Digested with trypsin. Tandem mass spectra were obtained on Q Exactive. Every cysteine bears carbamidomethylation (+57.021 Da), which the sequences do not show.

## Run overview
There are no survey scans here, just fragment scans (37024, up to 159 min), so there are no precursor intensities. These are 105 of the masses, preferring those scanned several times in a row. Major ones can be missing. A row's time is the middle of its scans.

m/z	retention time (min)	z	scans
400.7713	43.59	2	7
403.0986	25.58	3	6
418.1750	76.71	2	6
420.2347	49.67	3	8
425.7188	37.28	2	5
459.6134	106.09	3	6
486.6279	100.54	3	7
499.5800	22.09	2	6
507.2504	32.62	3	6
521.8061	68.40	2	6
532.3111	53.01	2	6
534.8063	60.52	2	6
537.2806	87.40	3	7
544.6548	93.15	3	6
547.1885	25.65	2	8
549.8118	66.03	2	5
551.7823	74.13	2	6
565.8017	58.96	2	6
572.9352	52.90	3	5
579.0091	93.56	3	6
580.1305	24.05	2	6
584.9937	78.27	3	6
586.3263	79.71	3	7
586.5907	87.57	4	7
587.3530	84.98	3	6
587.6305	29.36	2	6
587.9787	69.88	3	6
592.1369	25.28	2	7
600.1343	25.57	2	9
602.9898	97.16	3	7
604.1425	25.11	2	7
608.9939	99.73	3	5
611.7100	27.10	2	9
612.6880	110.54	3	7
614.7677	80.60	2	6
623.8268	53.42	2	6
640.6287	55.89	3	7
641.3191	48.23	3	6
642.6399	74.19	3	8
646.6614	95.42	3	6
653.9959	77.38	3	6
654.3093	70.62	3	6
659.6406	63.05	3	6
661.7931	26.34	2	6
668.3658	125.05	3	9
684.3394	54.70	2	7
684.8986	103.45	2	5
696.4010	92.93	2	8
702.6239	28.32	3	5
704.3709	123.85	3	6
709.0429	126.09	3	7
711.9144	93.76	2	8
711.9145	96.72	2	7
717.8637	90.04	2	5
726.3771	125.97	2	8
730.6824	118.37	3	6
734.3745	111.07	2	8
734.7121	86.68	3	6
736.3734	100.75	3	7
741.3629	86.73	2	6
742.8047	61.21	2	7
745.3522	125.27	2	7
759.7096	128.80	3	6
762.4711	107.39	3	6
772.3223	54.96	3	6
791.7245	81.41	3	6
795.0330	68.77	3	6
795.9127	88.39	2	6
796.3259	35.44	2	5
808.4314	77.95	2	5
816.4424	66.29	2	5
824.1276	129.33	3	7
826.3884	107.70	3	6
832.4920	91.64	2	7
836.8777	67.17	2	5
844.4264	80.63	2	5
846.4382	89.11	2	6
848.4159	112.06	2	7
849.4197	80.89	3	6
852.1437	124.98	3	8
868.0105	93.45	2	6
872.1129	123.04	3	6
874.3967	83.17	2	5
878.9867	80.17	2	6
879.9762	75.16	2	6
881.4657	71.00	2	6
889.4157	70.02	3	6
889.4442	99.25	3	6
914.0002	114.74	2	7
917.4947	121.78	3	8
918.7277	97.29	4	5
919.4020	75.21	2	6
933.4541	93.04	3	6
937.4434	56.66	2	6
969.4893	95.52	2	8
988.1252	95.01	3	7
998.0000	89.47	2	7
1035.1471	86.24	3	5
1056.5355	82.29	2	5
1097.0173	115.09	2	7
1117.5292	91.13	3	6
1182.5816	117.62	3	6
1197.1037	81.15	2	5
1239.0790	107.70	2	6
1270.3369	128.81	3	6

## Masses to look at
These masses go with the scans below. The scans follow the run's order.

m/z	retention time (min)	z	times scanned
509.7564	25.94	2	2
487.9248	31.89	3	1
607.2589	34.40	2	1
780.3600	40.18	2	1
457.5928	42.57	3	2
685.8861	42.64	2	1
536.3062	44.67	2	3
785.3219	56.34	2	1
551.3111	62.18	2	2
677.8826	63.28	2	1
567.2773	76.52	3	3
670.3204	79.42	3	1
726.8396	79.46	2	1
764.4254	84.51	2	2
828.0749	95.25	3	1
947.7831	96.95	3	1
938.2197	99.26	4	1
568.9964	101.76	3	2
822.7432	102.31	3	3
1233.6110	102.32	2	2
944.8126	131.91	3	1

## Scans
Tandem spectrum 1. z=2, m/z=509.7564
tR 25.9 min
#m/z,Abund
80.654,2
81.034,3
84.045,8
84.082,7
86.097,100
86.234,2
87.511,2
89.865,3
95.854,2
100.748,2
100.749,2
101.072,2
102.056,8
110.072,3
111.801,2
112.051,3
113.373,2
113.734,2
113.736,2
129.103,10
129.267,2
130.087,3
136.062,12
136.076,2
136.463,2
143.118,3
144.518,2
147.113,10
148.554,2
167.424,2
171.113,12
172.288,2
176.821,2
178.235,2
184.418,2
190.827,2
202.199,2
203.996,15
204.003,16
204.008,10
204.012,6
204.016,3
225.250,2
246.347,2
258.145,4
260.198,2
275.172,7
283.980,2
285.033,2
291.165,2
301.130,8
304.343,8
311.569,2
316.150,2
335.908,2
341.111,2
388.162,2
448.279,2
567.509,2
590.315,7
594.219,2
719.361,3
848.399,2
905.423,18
Annotated peaks:
86.097 immonium L/I
905.423 y8
171.113 b2
129.103 y1-H2O
147.113 y1
102.056 immonium E
84.045 immonium E-H2O
275.172 y2
590.315 y5
84.082 immonium K-NH3
258.145 y2-NH3
130.087 y1-NH3
719.361 y6
143.118 a2
848.399 y7
101.072 immonium Q
316.150 internal SEV
Matches:
#1 IGEESEVQK (prob. 0.90)

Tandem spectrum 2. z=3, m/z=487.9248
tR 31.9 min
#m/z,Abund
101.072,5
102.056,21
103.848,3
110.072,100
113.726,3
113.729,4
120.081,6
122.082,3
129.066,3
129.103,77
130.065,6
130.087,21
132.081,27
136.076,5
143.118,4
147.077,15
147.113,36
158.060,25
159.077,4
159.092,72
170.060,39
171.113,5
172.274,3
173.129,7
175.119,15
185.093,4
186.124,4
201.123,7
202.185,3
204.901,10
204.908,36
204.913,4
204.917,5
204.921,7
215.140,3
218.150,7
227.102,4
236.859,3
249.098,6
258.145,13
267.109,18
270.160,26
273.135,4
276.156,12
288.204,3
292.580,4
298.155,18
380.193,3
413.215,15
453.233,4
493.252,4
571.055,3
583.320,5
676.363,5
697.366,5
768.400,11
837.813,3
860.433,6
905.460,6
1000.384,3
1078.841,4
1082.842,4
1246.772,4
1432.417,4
Annotated peaks:
110.072 immonium H
129.103 y1-H2O
159.092 immonium W
147.113 y1
102.056 immonium E
130.087 y1-NH3
267.109 internal EH
298.155 b2-NH3
413.215 y3
258.145 y2-H2O
276.156 y2
768.400 y7
249.098 internal EH-H2O
905.460 y8
697.366 y6
676.363 b5-H2O
171.113 internal AV
583.320 y5
453.233 y8++
143.118 internal AV-CO
380.193 internal LEH
Matches:
#1 WKLEHANAVHEK (prob. 0.99)

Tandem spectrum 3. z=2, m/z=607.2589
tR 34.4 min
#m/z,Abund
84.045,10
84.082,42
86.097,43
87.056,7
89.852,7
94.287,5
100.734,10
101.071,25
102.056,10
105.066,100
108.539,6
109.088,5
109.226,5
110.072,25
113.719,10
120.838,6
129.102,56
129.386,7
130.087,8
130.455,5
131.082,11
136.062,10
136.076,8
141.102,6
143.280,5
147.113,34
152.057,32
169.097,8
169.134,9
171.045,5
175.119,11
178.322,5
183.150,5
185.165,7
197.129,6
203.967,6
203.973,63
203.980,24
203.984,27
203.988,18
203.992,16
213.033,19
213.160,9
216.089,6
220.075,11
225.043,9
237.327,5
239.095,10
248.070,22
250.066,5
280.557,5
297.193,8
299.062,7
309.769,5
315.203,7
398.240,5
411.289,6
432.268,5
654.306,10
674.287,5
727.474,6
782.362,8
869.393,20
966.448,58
Annotated peaks:
966.448 y8
101.071 immonium Q
248.070 b2
869.393 y7
220.075 a2
175.119 y1
84.045 immonium Q-NH3
654.306 y5
782.362 y6
Matches:
#1 SCPSQFTCAR (prob. 0.90)

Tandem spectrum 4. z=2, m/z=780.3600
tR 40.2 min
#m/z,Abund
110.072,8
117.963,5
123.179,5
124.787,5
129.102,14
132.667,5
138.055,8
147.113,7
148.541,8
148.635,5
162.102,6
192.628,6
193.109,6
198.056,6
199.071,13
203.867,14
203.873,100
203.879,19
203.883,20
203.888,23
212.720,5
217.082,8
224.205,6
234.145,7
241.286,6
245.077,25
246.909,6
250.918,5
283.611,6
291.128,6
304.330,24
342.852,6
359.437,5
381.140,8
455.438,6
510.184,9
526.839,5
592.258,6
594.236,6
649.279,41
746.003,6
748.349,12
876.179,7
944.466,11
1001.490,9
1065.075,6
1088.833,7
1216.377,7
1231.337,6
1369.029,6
Annotated peaks:
649.279 y6
245.077 b2
129.102 y1-H2O
748.349 y7
944.466 y9
1001.490 y10
217.082 a2
234.145 y2
147.113 y1
592.258 y5
Matches:
#1 EDLSNGPVVGNEDSK (prob. 0.95)

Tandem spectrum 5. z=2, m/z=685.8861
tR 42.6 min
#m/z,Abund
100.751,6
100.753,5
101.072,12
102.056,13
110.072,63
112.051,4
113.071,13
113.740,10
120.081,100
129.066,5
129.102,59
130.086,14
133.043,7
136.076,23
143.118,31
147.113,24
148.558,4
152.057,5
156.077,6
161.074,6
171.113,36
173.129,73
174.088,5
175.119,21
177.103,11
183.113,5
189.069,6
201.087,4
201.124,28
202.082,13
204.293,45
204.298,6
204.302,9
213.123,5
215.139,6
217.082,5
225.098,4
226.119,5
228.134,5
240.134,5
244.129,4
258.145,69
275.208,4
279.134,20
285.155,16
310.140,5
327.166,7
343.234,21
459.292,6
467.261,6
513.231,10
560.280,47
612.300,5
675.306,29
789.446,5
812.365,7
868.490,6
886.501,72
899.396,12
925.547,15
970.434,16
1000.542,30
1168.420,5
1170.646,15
Annotated peaks:
173.129 a2
886.501 y8
258.145 b3
129.102 y1-H2O
1000.542 y9
201.124 b2
147.113 y1
285.155 internal GLN
1170.646 y11
130.086 y1-NH3
101.072 immonium Q
513.231 internal PTQAD
327.166 internal PTQ
868.490 y8-H2O
467.261 b5-H2O
240.134 b3-H2O
612.300 internal PTQADV
789.446 y7
183.113 b2-H2O
275.208 y2
Matches:
#1 SLGLNPTQADVKK (prob. 0.99)

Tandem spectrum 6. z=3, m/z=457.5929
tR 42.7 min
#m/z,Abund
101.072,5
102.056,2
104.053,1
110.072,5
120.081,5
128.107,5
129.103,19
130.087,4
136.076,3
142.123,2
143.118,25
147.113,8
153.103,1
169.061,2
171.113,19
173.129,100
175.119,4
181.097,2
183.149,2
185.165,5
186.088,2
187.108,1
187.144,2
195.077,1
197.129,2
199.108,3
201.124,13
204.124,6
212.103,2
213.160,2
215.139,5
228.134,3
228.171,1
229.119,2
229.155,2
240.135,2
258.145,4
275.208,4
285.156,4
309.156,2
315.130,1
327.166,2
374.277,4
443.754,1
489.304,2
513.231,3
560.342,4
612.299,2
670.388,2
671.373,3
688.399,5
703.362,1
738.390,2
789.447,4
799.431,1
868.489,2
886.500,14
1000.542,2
The same neutral mass as scan 5, at another charge and at about the same time. Shared peaks include scan 5's b2, b3, y1, y2, y7, y8 and y9.
Annotated peaks:
173.129 a2
143.118 internal LG-CO
129.103 y1-H2O
171.113 internal LG
886.500 y8
201.124 b2
147.113 y1
688.399 y6
101.072 immonium Q
285.156 internal GLN
258.145 b3
560.342 y5
789.447 y7
275.208 y2
374.277 y3
130.087 y1-NH3
228.134 internal LN
513.231 internal PTQAD
671.373 y6-NH3
199.108 internal PT
327.166 internal PTQ
240.135 b3-H2O
868.489 y8-H2O
1000.542 y9
612.299 internal PTQADV
309.156 internal PTQ-H2O
212.103 internal NP
181.097 internal PT-H2O
489.304 y4
670.388 y6-H2O
315.130 internal QAD
228.171 internal VK
443.754 y8++
Matches:
#1 SLGLNPTQADVKK (prob. 0.99)

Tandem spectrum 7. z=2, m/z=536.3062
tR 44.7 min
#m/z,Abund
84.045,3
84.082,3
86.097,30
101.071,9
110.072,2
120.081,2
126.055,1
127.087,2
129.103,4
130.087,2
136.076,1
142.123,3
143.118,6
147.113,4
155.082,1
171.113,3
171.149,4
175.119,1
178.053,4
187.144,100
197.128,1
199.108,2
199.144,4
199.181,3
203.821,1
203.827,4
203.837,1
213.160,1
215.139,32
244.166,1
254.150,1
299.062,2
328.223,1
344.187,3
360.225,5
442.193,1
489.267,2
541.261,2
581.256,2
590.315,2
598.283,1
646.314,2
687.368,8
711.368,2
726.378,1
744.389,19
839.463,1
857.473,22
Annotated peaks:
187.144 a2
215.139 b2
86.097 immonium L/I
857.473 y8
744.389 y7
687.368 y6
143.118 internal LG-CO
360.225 y3
129.103 y1-H2O
147.113 y1
171.113 internal LG
84.045 immonium E-H2O
344.187 y6++
84.082 immonium K-NH3
590.315 y5
489.267 y4
541.261 internal PTENV
130.087 y1-NH3
199.108 internal PT
127.087 internal GP-CO
442.193 internal PTEN
197.128 b2-H2O
726.378 y7-H2O
328.223 b3
839.463 y8-H2O
155.082 internal GP
Matches:
#1 TILGPTENVK (prob. 0.99)

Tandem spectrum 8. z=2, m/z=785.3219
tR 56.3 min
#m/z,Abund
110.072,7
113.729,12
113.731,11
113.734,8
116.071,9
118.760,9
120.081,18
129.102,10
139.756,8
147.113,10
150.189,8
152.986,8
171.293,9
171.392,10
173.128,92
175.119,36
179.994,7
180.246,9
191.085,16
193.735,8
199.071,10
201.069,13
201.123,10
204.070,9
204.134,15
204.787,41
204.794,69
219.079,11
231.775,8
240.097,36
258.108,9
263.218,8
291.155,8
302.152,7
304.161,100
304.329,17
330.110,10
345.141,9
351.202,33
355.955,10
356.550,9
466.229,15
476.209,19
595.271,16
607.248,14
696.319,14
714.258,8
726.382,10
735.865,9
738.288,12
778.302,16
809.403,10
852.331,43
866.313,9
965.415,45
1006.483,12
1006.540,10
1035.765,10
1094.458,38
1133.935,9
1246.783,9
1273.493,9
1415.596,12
Annotated peaks:
304.161 y2
965.415 y8
852.331 y7
1094.458 y9
175.119 y1
476.209 y4
191.085 a2
607.248 y5
201.069 b2-H2O
738.288 y6
219.079 b2
330.110 b3-H2O
345.141 internal SEQ
Matches:
#1 MSEQELNMMGDER (prob. 0.99)

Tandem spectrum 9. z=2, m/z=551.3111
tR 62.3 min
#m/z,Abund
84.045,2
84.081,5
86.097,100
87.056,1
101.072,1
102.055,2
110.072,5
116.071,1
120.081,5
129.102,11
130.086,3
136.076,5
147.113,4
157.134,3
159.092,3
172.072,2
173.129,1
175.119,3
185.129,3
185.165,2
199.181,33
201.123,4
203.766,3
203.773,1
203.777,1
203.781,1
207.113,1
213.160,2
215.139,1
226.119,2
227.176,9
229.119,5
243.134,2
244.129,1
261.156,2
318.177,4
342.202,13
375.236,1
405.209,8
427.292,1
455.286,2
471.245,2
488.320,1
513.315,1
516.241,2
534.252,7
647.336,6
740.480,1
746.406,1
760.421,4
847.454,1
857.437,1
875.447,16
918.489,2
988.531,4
Annotated peaks:
86.097 immonium L/I
199.181 a2
875.447 y8
342.202 b3
129.102 y1-H2O
227.176 b2
405.209 y4
534.252 y5
647.336 y6
84.081 immonium K-NH3
229.119 internal LD
988.531 y9
760.421 y7
318.177 y3
201.123 internal LD-CO
147.113 y1
130.086 y1-NH3
84.045 immonium E-H2O
102.055 immonium E
261.156 y2
243.134 internal IE
516.241 y5-H2O
172.072 internal GN
455.286 b4
471.245 internal DLIE
427.292 a4
244.129 y2-NH3
215.139 internal IE-CO
87.056 immonium N
857.437 y8-H2O
Matches:
#1 ILDLIESGNK (prob. 0.99)

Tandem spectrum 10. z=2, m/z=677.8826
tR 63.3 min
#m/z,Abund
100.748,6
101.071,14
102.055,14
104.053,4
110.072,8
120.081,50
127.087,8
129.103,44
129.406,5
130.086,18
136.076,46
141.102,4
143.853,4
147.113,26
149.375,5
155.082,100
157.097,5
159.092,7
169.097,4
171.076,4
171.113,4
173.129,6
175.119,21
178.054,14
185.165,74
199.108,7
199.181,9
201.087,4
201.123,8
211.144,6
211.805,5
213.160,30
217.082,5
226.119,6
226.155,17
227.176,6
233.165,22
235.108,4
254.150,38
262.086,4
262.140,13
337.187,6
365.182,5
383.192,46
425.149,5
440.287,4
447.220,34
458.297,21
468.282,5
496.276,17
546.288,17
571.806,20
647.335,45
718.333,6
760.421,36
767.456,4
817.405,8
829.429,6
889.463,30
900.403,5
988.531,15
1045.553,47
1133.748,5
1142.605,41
Annotated peaks:
155.082 internal PG
185.165 a2
1045.553 y10
383.192 internal PGVE
647.335 y6
129.103 y1-H2O
1142.605 y11
254.150 internal PGV
760.421 y7
447.220 y4
889.463 y8
213.160 b2
147.113 y1
571.806 y11++
130.086 y1-NH3
496.276 internal PGVEI
546.288 y5
988.531 y9
101.071 immonium Q
102.055 immonium E
262.140 y2
127.087 internal PG-CO
201.123 internal TV
211.144 internal IP
173.129 internal TV-CO
157.097 internal GV
Matches:
#1 VIPGVEITVGQDK (prob. 0.99)

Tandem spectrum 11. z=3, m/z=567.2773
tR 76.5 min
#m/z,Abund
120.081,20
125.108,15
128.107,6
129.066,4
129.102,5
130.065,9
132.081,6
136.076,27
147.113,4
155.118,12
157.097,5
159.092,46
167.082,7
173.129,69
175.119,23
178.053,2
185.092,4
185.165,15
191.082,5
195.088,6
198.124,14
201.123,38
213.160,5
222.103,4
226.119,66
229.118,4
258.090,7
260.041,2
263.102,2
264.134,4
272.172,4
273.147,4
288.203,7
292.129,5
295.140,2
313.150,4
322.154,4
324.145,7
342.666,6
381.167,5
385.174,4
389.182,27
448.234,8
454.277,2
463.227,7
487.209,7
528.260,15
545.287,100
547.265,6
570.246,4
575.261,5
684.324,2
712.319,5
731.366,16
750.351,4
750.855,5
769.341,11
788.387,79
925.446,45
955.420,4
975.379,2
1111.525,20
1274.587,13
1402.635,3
Annotated peaks:
545.287 y4
788.387 y6
173.129 a2
226.119 internal PQ
159.092 immonium W
925.446 y7
201.123 b2
389.182 internal PQY
136.076 immonium Y
175.119 y1
1111.525 y8
731.366 y5
528.260 y4-NH3
198.124 internal PQ-CO
1274.587 y9
769.341 internal PQYWHG
448.234 y3
167.082 internal SP-H2O
324.145 internal WH
258.090 internal PC
463.227 y7++
288.203 y2
487.209 internal YWH
195.088 internal HG
381.167 internal WHG
157.097 internal SP-CO
750.855 y11++ isotope
575.261 internal PQYW
292.129 internal QY
712.319 internal PQYWH
273.147 y4++
264.134 internal QY-CO
185.092 internal SP
750.351 y11++
313.150 internal SPQ
1402.635 y10
295.140 internal SPQ-H2O
Matches:
#1 LSPQYWHGWPCLR (prob. 0.99)

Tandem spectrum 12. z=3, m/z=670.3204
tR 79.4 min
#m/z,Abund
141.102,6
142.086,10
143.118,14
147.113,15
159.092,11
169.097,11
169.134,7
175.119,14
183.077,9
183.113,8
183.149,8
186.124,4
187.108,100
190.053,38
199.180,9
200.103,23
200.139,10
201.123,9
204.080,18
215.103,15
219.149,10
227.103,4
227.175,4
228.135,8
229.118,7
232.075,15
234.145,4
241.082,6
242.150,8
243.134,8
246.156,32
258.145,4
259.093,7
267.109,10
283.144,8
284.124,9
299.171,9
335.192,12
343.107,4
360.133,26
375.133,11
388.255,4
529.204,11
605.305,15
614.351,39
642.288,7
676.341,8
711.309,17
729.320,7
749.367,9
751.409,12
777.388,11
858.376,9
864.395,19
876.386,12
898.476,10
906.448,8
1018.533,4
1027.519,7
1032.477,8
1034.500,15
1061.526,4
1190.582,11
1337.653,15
Annotated peaks:
864.395 y8
711.309 b6-H2O
1034.500 y10
147.113 y1
876.386 b7
335.192 y3
529.204 b4
267.109 b2
749.367 y7
858.376 b7-H2O
1032.477 b9
642.288 b5
729.320 b6
234.145 y2
Matches:
#1 HEFDISFVGIDGQ(deam)EVTSK (prob. 0.95)

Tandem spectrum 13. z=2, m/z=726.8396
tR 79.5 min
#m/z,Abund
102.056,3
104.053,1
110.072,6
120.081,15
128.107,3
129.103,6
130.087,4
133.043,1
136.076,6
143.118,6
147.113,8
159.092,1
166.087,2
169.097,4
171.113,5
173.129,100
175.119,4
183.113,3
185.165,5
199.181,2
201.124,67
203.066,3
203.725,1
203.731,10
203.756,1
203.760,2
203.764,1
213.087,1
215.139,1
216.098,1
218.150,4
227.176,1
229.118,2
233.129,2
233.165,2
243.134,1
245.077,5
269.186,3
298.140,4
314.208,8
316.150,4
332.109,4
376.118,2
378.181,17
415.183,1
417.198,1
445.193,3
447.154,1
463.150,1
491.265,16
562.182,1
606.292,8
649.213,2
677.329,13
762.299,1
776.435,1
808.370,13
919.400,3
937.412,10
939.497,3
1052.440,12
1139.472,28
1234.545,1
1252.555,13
Annotated peaks:
173.129 a2
201.124 b2
1139.472 y10
378.181 y3
491.265 y4
1252.555 y11
808.370 y7
677.329 y6
1052.440 y9
937.412 y8
147.113 y1
606.292 y5
314.208 b3
129.103 y1-H2O
245.077 internal DE
218.150 y2
298.140 internal LSD-H2O
332.109 internal SDE
316.150 internal LSD
130.087 y1-NH3
919.400 y8-H2O
183.113 b2-H2O
102.056 immonium E
445.193 internal LSDE
203.066 internal SD
229.118 internal DL
199.181 internal IL-CO
376.118 internal DEM
227.176 internal IL
133.043 immonium C(cam)
447.154 internal DEMA
1234.545 y11-H2O
104.053 immonium M
463.150 internal SDEM
Matches:
#1 SILSDEMADLCAK (prob. 0.99)

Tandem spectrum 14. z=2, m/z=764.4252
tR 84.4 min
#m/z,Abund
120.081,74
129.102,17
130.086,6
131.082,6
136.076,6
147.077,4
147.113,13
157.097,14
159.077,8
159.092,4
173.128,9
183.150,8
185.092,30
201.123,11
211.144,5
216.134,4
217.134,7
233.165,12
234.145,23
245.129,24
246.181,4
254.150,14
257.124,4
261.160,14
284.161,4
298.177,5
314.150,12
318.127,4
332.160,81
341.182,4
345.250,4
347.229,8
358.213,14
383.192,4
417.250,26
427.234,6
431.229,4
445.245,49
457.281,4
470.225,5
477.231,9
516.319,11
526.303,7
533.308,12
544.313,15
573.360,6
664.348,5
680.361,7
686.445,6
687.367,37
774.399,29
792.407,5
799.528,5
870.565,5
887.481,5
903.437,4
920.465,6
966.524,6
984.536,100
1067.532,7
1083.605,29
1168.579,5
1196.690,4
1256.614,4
Annotated peaks:
984.536 y10
332.160 b3
120.081 immonium F
445.245 b4
687.367 y7
185.092 b2
774.399 y8
1083.605 y11
417.250 a4
245.129 internal PF
234.145 y2
129.102 y1-H2O
544.313 b5
157.097 a2
261.160 internal FI
358.213 internal PFI
147.113 y1
314.150 b3-H2O
233.165 internal FI-CO
516.319 a5
201.123 internal IS
477.231 y5
173.128 internal IS-CO
159.077 internal AS
183.150 internal PI-CO
217.134 internal PF-CO
526.303 b5-H2O
130.086 y1-NH3
427.234 b4-H2O
966.524 y10-H2O
131.082 internal AS-CO
887.481 y9
298.177 internal PIS
211.144 internal PI
1196.690 y12
383.192 internal PLGD
216.134 y2-H2O
457.281 internal PFIV
Matches:
#1 SPFIVPISPLGDASK (prob. 0.99)
Probable second peptide in the scan: GAGTDEQALIDIVVK (2+, m/z 764.91): y2 246.181, y3 345.250, y5 573.360, y6 686.445, y7 799.528, y8 870.565

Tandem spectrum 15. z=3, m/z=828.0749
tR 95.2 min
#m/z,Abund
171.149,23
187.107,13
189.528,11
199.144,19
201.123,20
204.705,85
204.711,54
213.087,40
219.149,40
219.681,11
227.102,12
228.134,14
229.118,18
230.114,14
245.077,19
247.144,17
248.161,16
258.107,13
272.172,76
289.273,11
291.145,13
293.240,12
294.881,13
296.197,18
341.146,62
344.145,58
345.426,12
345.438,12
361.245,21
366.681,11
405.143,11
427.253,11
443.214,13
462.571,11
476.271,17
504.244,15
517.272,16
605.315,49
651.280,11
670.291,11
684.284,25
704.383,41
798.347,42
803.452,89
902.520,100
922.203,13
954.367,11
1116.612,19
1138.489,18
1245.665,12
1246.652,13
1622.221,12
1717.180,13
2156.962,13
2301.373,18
Annotated peaks:
902.520 y8
803.452 y7
341.146 internal PDQ
344.145 internal VED
605.315 y5
798.347 b6
704.383 y6
219.149 a2
684.284 internal PDQVED
361.245 y3
1116.612 y10
1138.489 b9
247.144 b2
476.271 y4
248.161 y2
504.244 b4
443.214 internal VEDV
1245.665 y11
651.280 b5
405.143 internal QEM(ox)
427.253 internal VVVE
Matches:
#1 FVQEM(ox)FPDQVEDVVVVEDLTK (prob. 0.99)

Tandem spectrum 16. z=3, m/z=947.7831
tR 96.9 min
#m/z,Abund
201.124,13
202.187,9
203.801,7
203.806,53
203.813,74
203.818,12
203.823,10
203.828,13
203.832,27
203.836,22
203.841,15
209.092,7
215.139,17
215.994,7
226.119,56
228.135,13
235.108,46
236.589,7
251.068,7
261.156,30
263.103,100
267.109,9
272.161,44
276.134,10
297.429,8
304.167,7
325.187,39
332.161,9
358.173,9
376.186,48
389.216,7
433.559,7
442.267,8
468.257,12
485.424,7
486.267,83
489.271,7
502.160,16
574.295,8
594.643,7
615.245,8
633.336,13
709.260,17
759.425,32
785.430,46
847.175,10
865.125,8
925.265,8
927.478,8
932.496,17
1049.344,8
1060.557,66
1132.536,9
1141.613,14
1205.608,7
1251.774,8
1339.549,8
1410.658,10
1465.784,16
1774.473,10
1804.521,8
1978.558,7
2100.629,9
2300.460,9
Annotated peaks:
263.103 b2
486.267 y6
226.119 internal PGA
376.186 b3
235.108 a2
261.156 y3
502.160 internal PDCE
633.336 y7
1132.536 y11
358.173 b3-H2O
615.245 internal PDCEL
489.271 b4
389.216 y5
Matches:
#1 DFLITQPDCELVEFENQQFPGAGGK at M+2 (prob. 0.90)

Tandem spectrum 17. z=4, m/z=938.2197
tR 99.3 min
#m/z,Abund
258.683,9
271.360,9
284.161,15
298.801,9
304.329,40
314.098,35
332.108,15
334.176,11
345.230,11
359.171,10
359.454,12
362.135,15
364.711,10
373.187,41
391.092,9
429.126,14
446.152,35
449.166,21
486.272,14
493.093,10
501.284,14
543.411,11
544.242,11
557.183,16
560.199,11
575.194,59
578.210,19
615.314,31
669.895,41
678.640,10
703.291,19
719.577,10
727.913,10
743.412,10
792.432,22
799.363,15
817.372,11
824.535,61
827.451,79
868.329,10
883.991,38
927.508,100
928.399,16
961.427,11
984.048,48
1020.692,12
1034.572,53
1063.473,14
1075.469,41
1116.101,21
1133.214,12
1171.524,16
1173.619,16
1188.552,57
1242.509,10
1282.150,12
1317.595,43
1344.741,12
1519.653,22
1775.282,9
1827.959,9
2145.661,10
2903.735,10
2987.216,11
Annotated peaks:
927.508 y18++
827.451 y16++
824.535 y8
575.194 b5
1188.552 b10
1034.572 y20++
984.048 y19++
1317.595 b11
669.895 y13++
1075.469 b9
373.187 internal PQF
883.991 y17++
314.098 b3-NH3
446.152 b4
615.314 internal PQFLE
1519.653 b13
1116.101 y21++
703.291 b6
557.183 b5-H2O
1171.524 b10-NH3
1173.619 y22++
928.399 b8
332.108 internal TDD
501.284 internal KPQF
429.126 b4-NH3
486.272 internal PQFL
Matches:
#1 NTDDEKPQFLESDYTISIAEDAETGRPLAAILAR (prob. 0.90)

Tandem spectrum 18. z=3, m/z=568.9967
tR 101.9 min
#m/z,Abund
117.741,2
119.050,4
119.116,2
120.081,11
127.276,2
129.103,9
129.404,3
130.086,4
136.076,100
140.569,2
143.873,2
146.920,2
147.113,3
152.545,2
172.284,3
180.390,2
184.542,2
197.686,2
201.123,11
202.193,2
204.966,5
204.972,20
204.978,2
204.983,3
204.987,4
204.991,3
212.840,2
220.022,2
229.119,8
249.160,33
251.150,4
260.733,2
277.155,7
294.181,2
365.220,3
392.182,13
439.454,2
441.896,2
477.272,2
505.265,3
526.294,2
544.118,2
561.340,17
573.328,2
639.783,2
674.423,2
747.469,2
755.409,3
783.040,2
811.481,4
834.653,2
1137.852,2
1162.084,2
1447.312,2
Annotated peaks:
136.076 immonium Y
249.160 a2
561.340 y5
392.182 b3
201.123 internal LD-CO
120.081 immonium F
129.103 y1-H2O
229.119 internal LD
277.155 b2
811.481 y7
130.086 y1-NH3
251.150 internal IH
147.113 y1
505.265 b4
365.220 y3
674.423 y6
294.181 y2
477.272 a4
Matches:
#1 YLDLYLIHIPVAFK (prob. 0.99)

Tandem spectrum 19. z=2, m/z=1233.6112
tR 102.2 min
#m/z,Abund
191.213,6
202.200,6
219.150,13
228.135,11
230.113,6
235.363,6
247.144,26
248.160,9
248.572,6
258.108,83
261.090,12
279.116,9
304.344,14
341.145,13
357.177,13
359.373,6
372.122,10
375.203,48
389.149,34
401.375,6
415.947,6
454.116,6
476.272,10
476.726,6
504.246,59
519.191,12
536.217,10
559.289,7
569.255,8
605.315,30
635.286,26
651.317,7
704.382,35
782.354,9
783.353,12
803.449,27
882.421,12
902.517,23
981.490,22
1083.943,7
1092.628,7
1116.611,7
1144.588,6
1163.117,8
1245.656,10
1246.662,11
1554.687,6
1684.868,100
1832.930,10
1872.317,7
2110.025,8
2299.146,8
Relative to scan 15, this peptide measures about 16.00 Da lighter. Recurring here: that scan's y2, y4, y5, y6, y7, y8, y10 and y11. Moved by the same mass: scan 15's b5 to 635.286, b6 to 782.354.
Annotated peaks:
1684.868 y15
258.108 internal QE
504.246 b4
375.203 b3
704.382 y6
389.149 internal QEM
605.315 y5
803.449 y7
247.144 b2
635.286 b5
902.517 y8
341.145 internal PDQ
357.177 internal VQE
219.150 a2
261.090 internal EM
1246.662 y11 isotope
228.135 internal VQ
476.272 y4
536.217 internal QEMF
1245.656 y11
248.160 y2
782.354 b6
279.116 internal MF
569.255 internal PDQVE
1116.611 y10
230.113 internal QE-CO
Matches:
#1 FVQEMFPDQVEDVVVVEDLTK (prob. 0.99)

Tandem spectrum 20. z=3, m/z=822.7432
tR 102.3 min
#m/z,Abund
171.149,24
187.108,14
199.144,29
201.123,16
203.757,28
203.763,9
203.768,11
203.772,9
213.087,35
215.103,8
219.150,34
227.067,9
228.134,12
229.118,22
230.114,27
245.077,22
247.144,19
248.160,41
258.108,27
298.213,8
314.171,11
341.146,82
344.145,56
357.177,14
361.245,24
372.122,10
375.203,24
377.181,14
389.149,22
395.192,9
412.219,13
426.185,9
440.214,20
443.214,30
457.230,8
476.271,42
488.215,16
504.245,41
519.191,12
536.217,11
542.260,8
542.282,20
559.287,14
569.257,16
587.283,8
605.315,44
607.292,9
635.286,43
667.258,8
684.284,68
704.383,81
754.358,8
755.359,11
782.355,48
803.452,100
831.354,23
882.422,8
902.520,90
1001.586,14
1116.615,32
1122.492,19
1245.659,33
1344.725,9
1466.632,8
The same neutral mass as scan 19, in a different charge state and at about the same time. The peaks in common include scan 19's y2, y4, y5, y6, y7, y8, y10 and y11.
Annotated peaks:
803.452 y7
902.520 y8
341.146 internal PDQ
704.383 y6
684.284 internal PDQVED
344.145 internal VED
782.355 b6
605.315 y5
635.286 b5
476.271 y4
504.245 b4
248.160 y2
213.087 internal PD
219.150 a2
1245.659 y11
1116.615 y10
443.214 internal VEDV
199.144 internal VV
258.108 internal QE
230.114 internal QE-CO
171.149 internal VV-CO
361.245 y3
375.203 b3
389.149 internal QEM
229.118 internal VE
245.077 internal ED
440.214 internal PDQV
1122.492 b9
247.144 b2
569.257 internal PDQVE
488.215 internal VQEM
201.123 internal VE-CO
187.108 internal DV-CO
357.177 internal VQE
1001.586 y9
228.134 internal VQ
536.217 internal QEMF
314.171 internal DVV
1344.725 y12
227.067 internal ED-H2O
607.292 a5
457.230 internal VEDL
215.103 internal DV
298.213 internal VVV
754.358 a6
Matches:
#1 FVQEMFPDQVEDVVVVEDLTK (prob. 0.99)

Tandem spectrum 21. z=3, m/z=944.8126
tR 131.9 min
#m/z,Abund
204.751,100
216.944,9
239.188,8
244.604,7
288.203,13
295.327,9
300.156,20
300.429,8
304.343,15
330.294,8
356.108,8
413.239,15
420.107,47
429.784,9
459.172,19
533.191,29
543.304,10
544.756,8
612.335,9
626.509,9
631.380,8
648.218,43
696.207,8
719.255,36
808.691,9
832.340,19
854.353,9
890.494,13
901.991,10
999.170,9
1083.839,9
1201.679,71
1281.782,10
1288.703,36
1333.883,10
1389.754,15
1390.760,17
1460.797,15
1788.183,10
Annotated peaks:
1201.679 y11
420.107 b3
648.218 b5
719.255 b6
1288.703 y12
533.191 b4
300.156 internal LDA
832.340 b7
459.172 internal DDLD
1390.760 y13 isotope
1460.797 y14
413.239 internal LDAL
1389.754 y13
288.203 y2
890.494 y8
356.108 b3-CH4SO
631.380 y5
Matches:
#1 (ac)-M(ox)DDLDALLADLQATSPTISTALTELR (prob. 0.90)

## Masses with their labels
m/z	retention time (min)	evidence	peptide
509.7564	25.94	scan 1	IGEESEVQK
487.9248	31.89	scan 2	WKLEHANAVHEK
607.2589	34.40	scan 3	SCPSQFTCAR
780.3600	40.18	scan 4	EDLSNGPVVGNEDSK
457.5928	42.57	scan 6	SLGLNPTQADVKK
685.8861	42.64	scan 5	SLGLNPTQADVKK
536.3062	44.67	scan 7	TILGPTENVK
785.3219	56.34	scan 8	MSEQELNMMGDER
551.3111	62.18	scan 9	ILDLIESGNK
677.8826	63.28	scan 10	VIPGVEITVGQDK
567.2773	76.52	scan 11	LSPQYWHGWPCLR
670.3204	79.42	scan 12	HEFDISFVGIDGQ(deam)EVTSK
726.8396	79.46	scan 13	SILSDEMADLCAK
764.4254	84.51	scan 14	SPFIVPISPLGDASK
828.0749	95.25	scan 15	FVQEM(ox)FPDQVEDVVVVEDLTK
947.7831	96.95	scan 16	DFLITQPDCELVEFENQQFPGAGGK at M+2
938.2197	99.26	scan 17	NTDDEKPQFLESDYTISIAEDAETGRPLAAILAR
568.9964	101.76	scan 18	YLDLYLIHIPVAFK
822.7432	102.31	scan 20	FVQEMFPDQVEDVVVVEDLTK
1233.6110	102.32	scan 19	FVQEMFPDQVEDVVVVEDLTK
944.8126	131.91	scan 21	(ac)-M(ox)DDLDALLADLQATSPTISTALTELR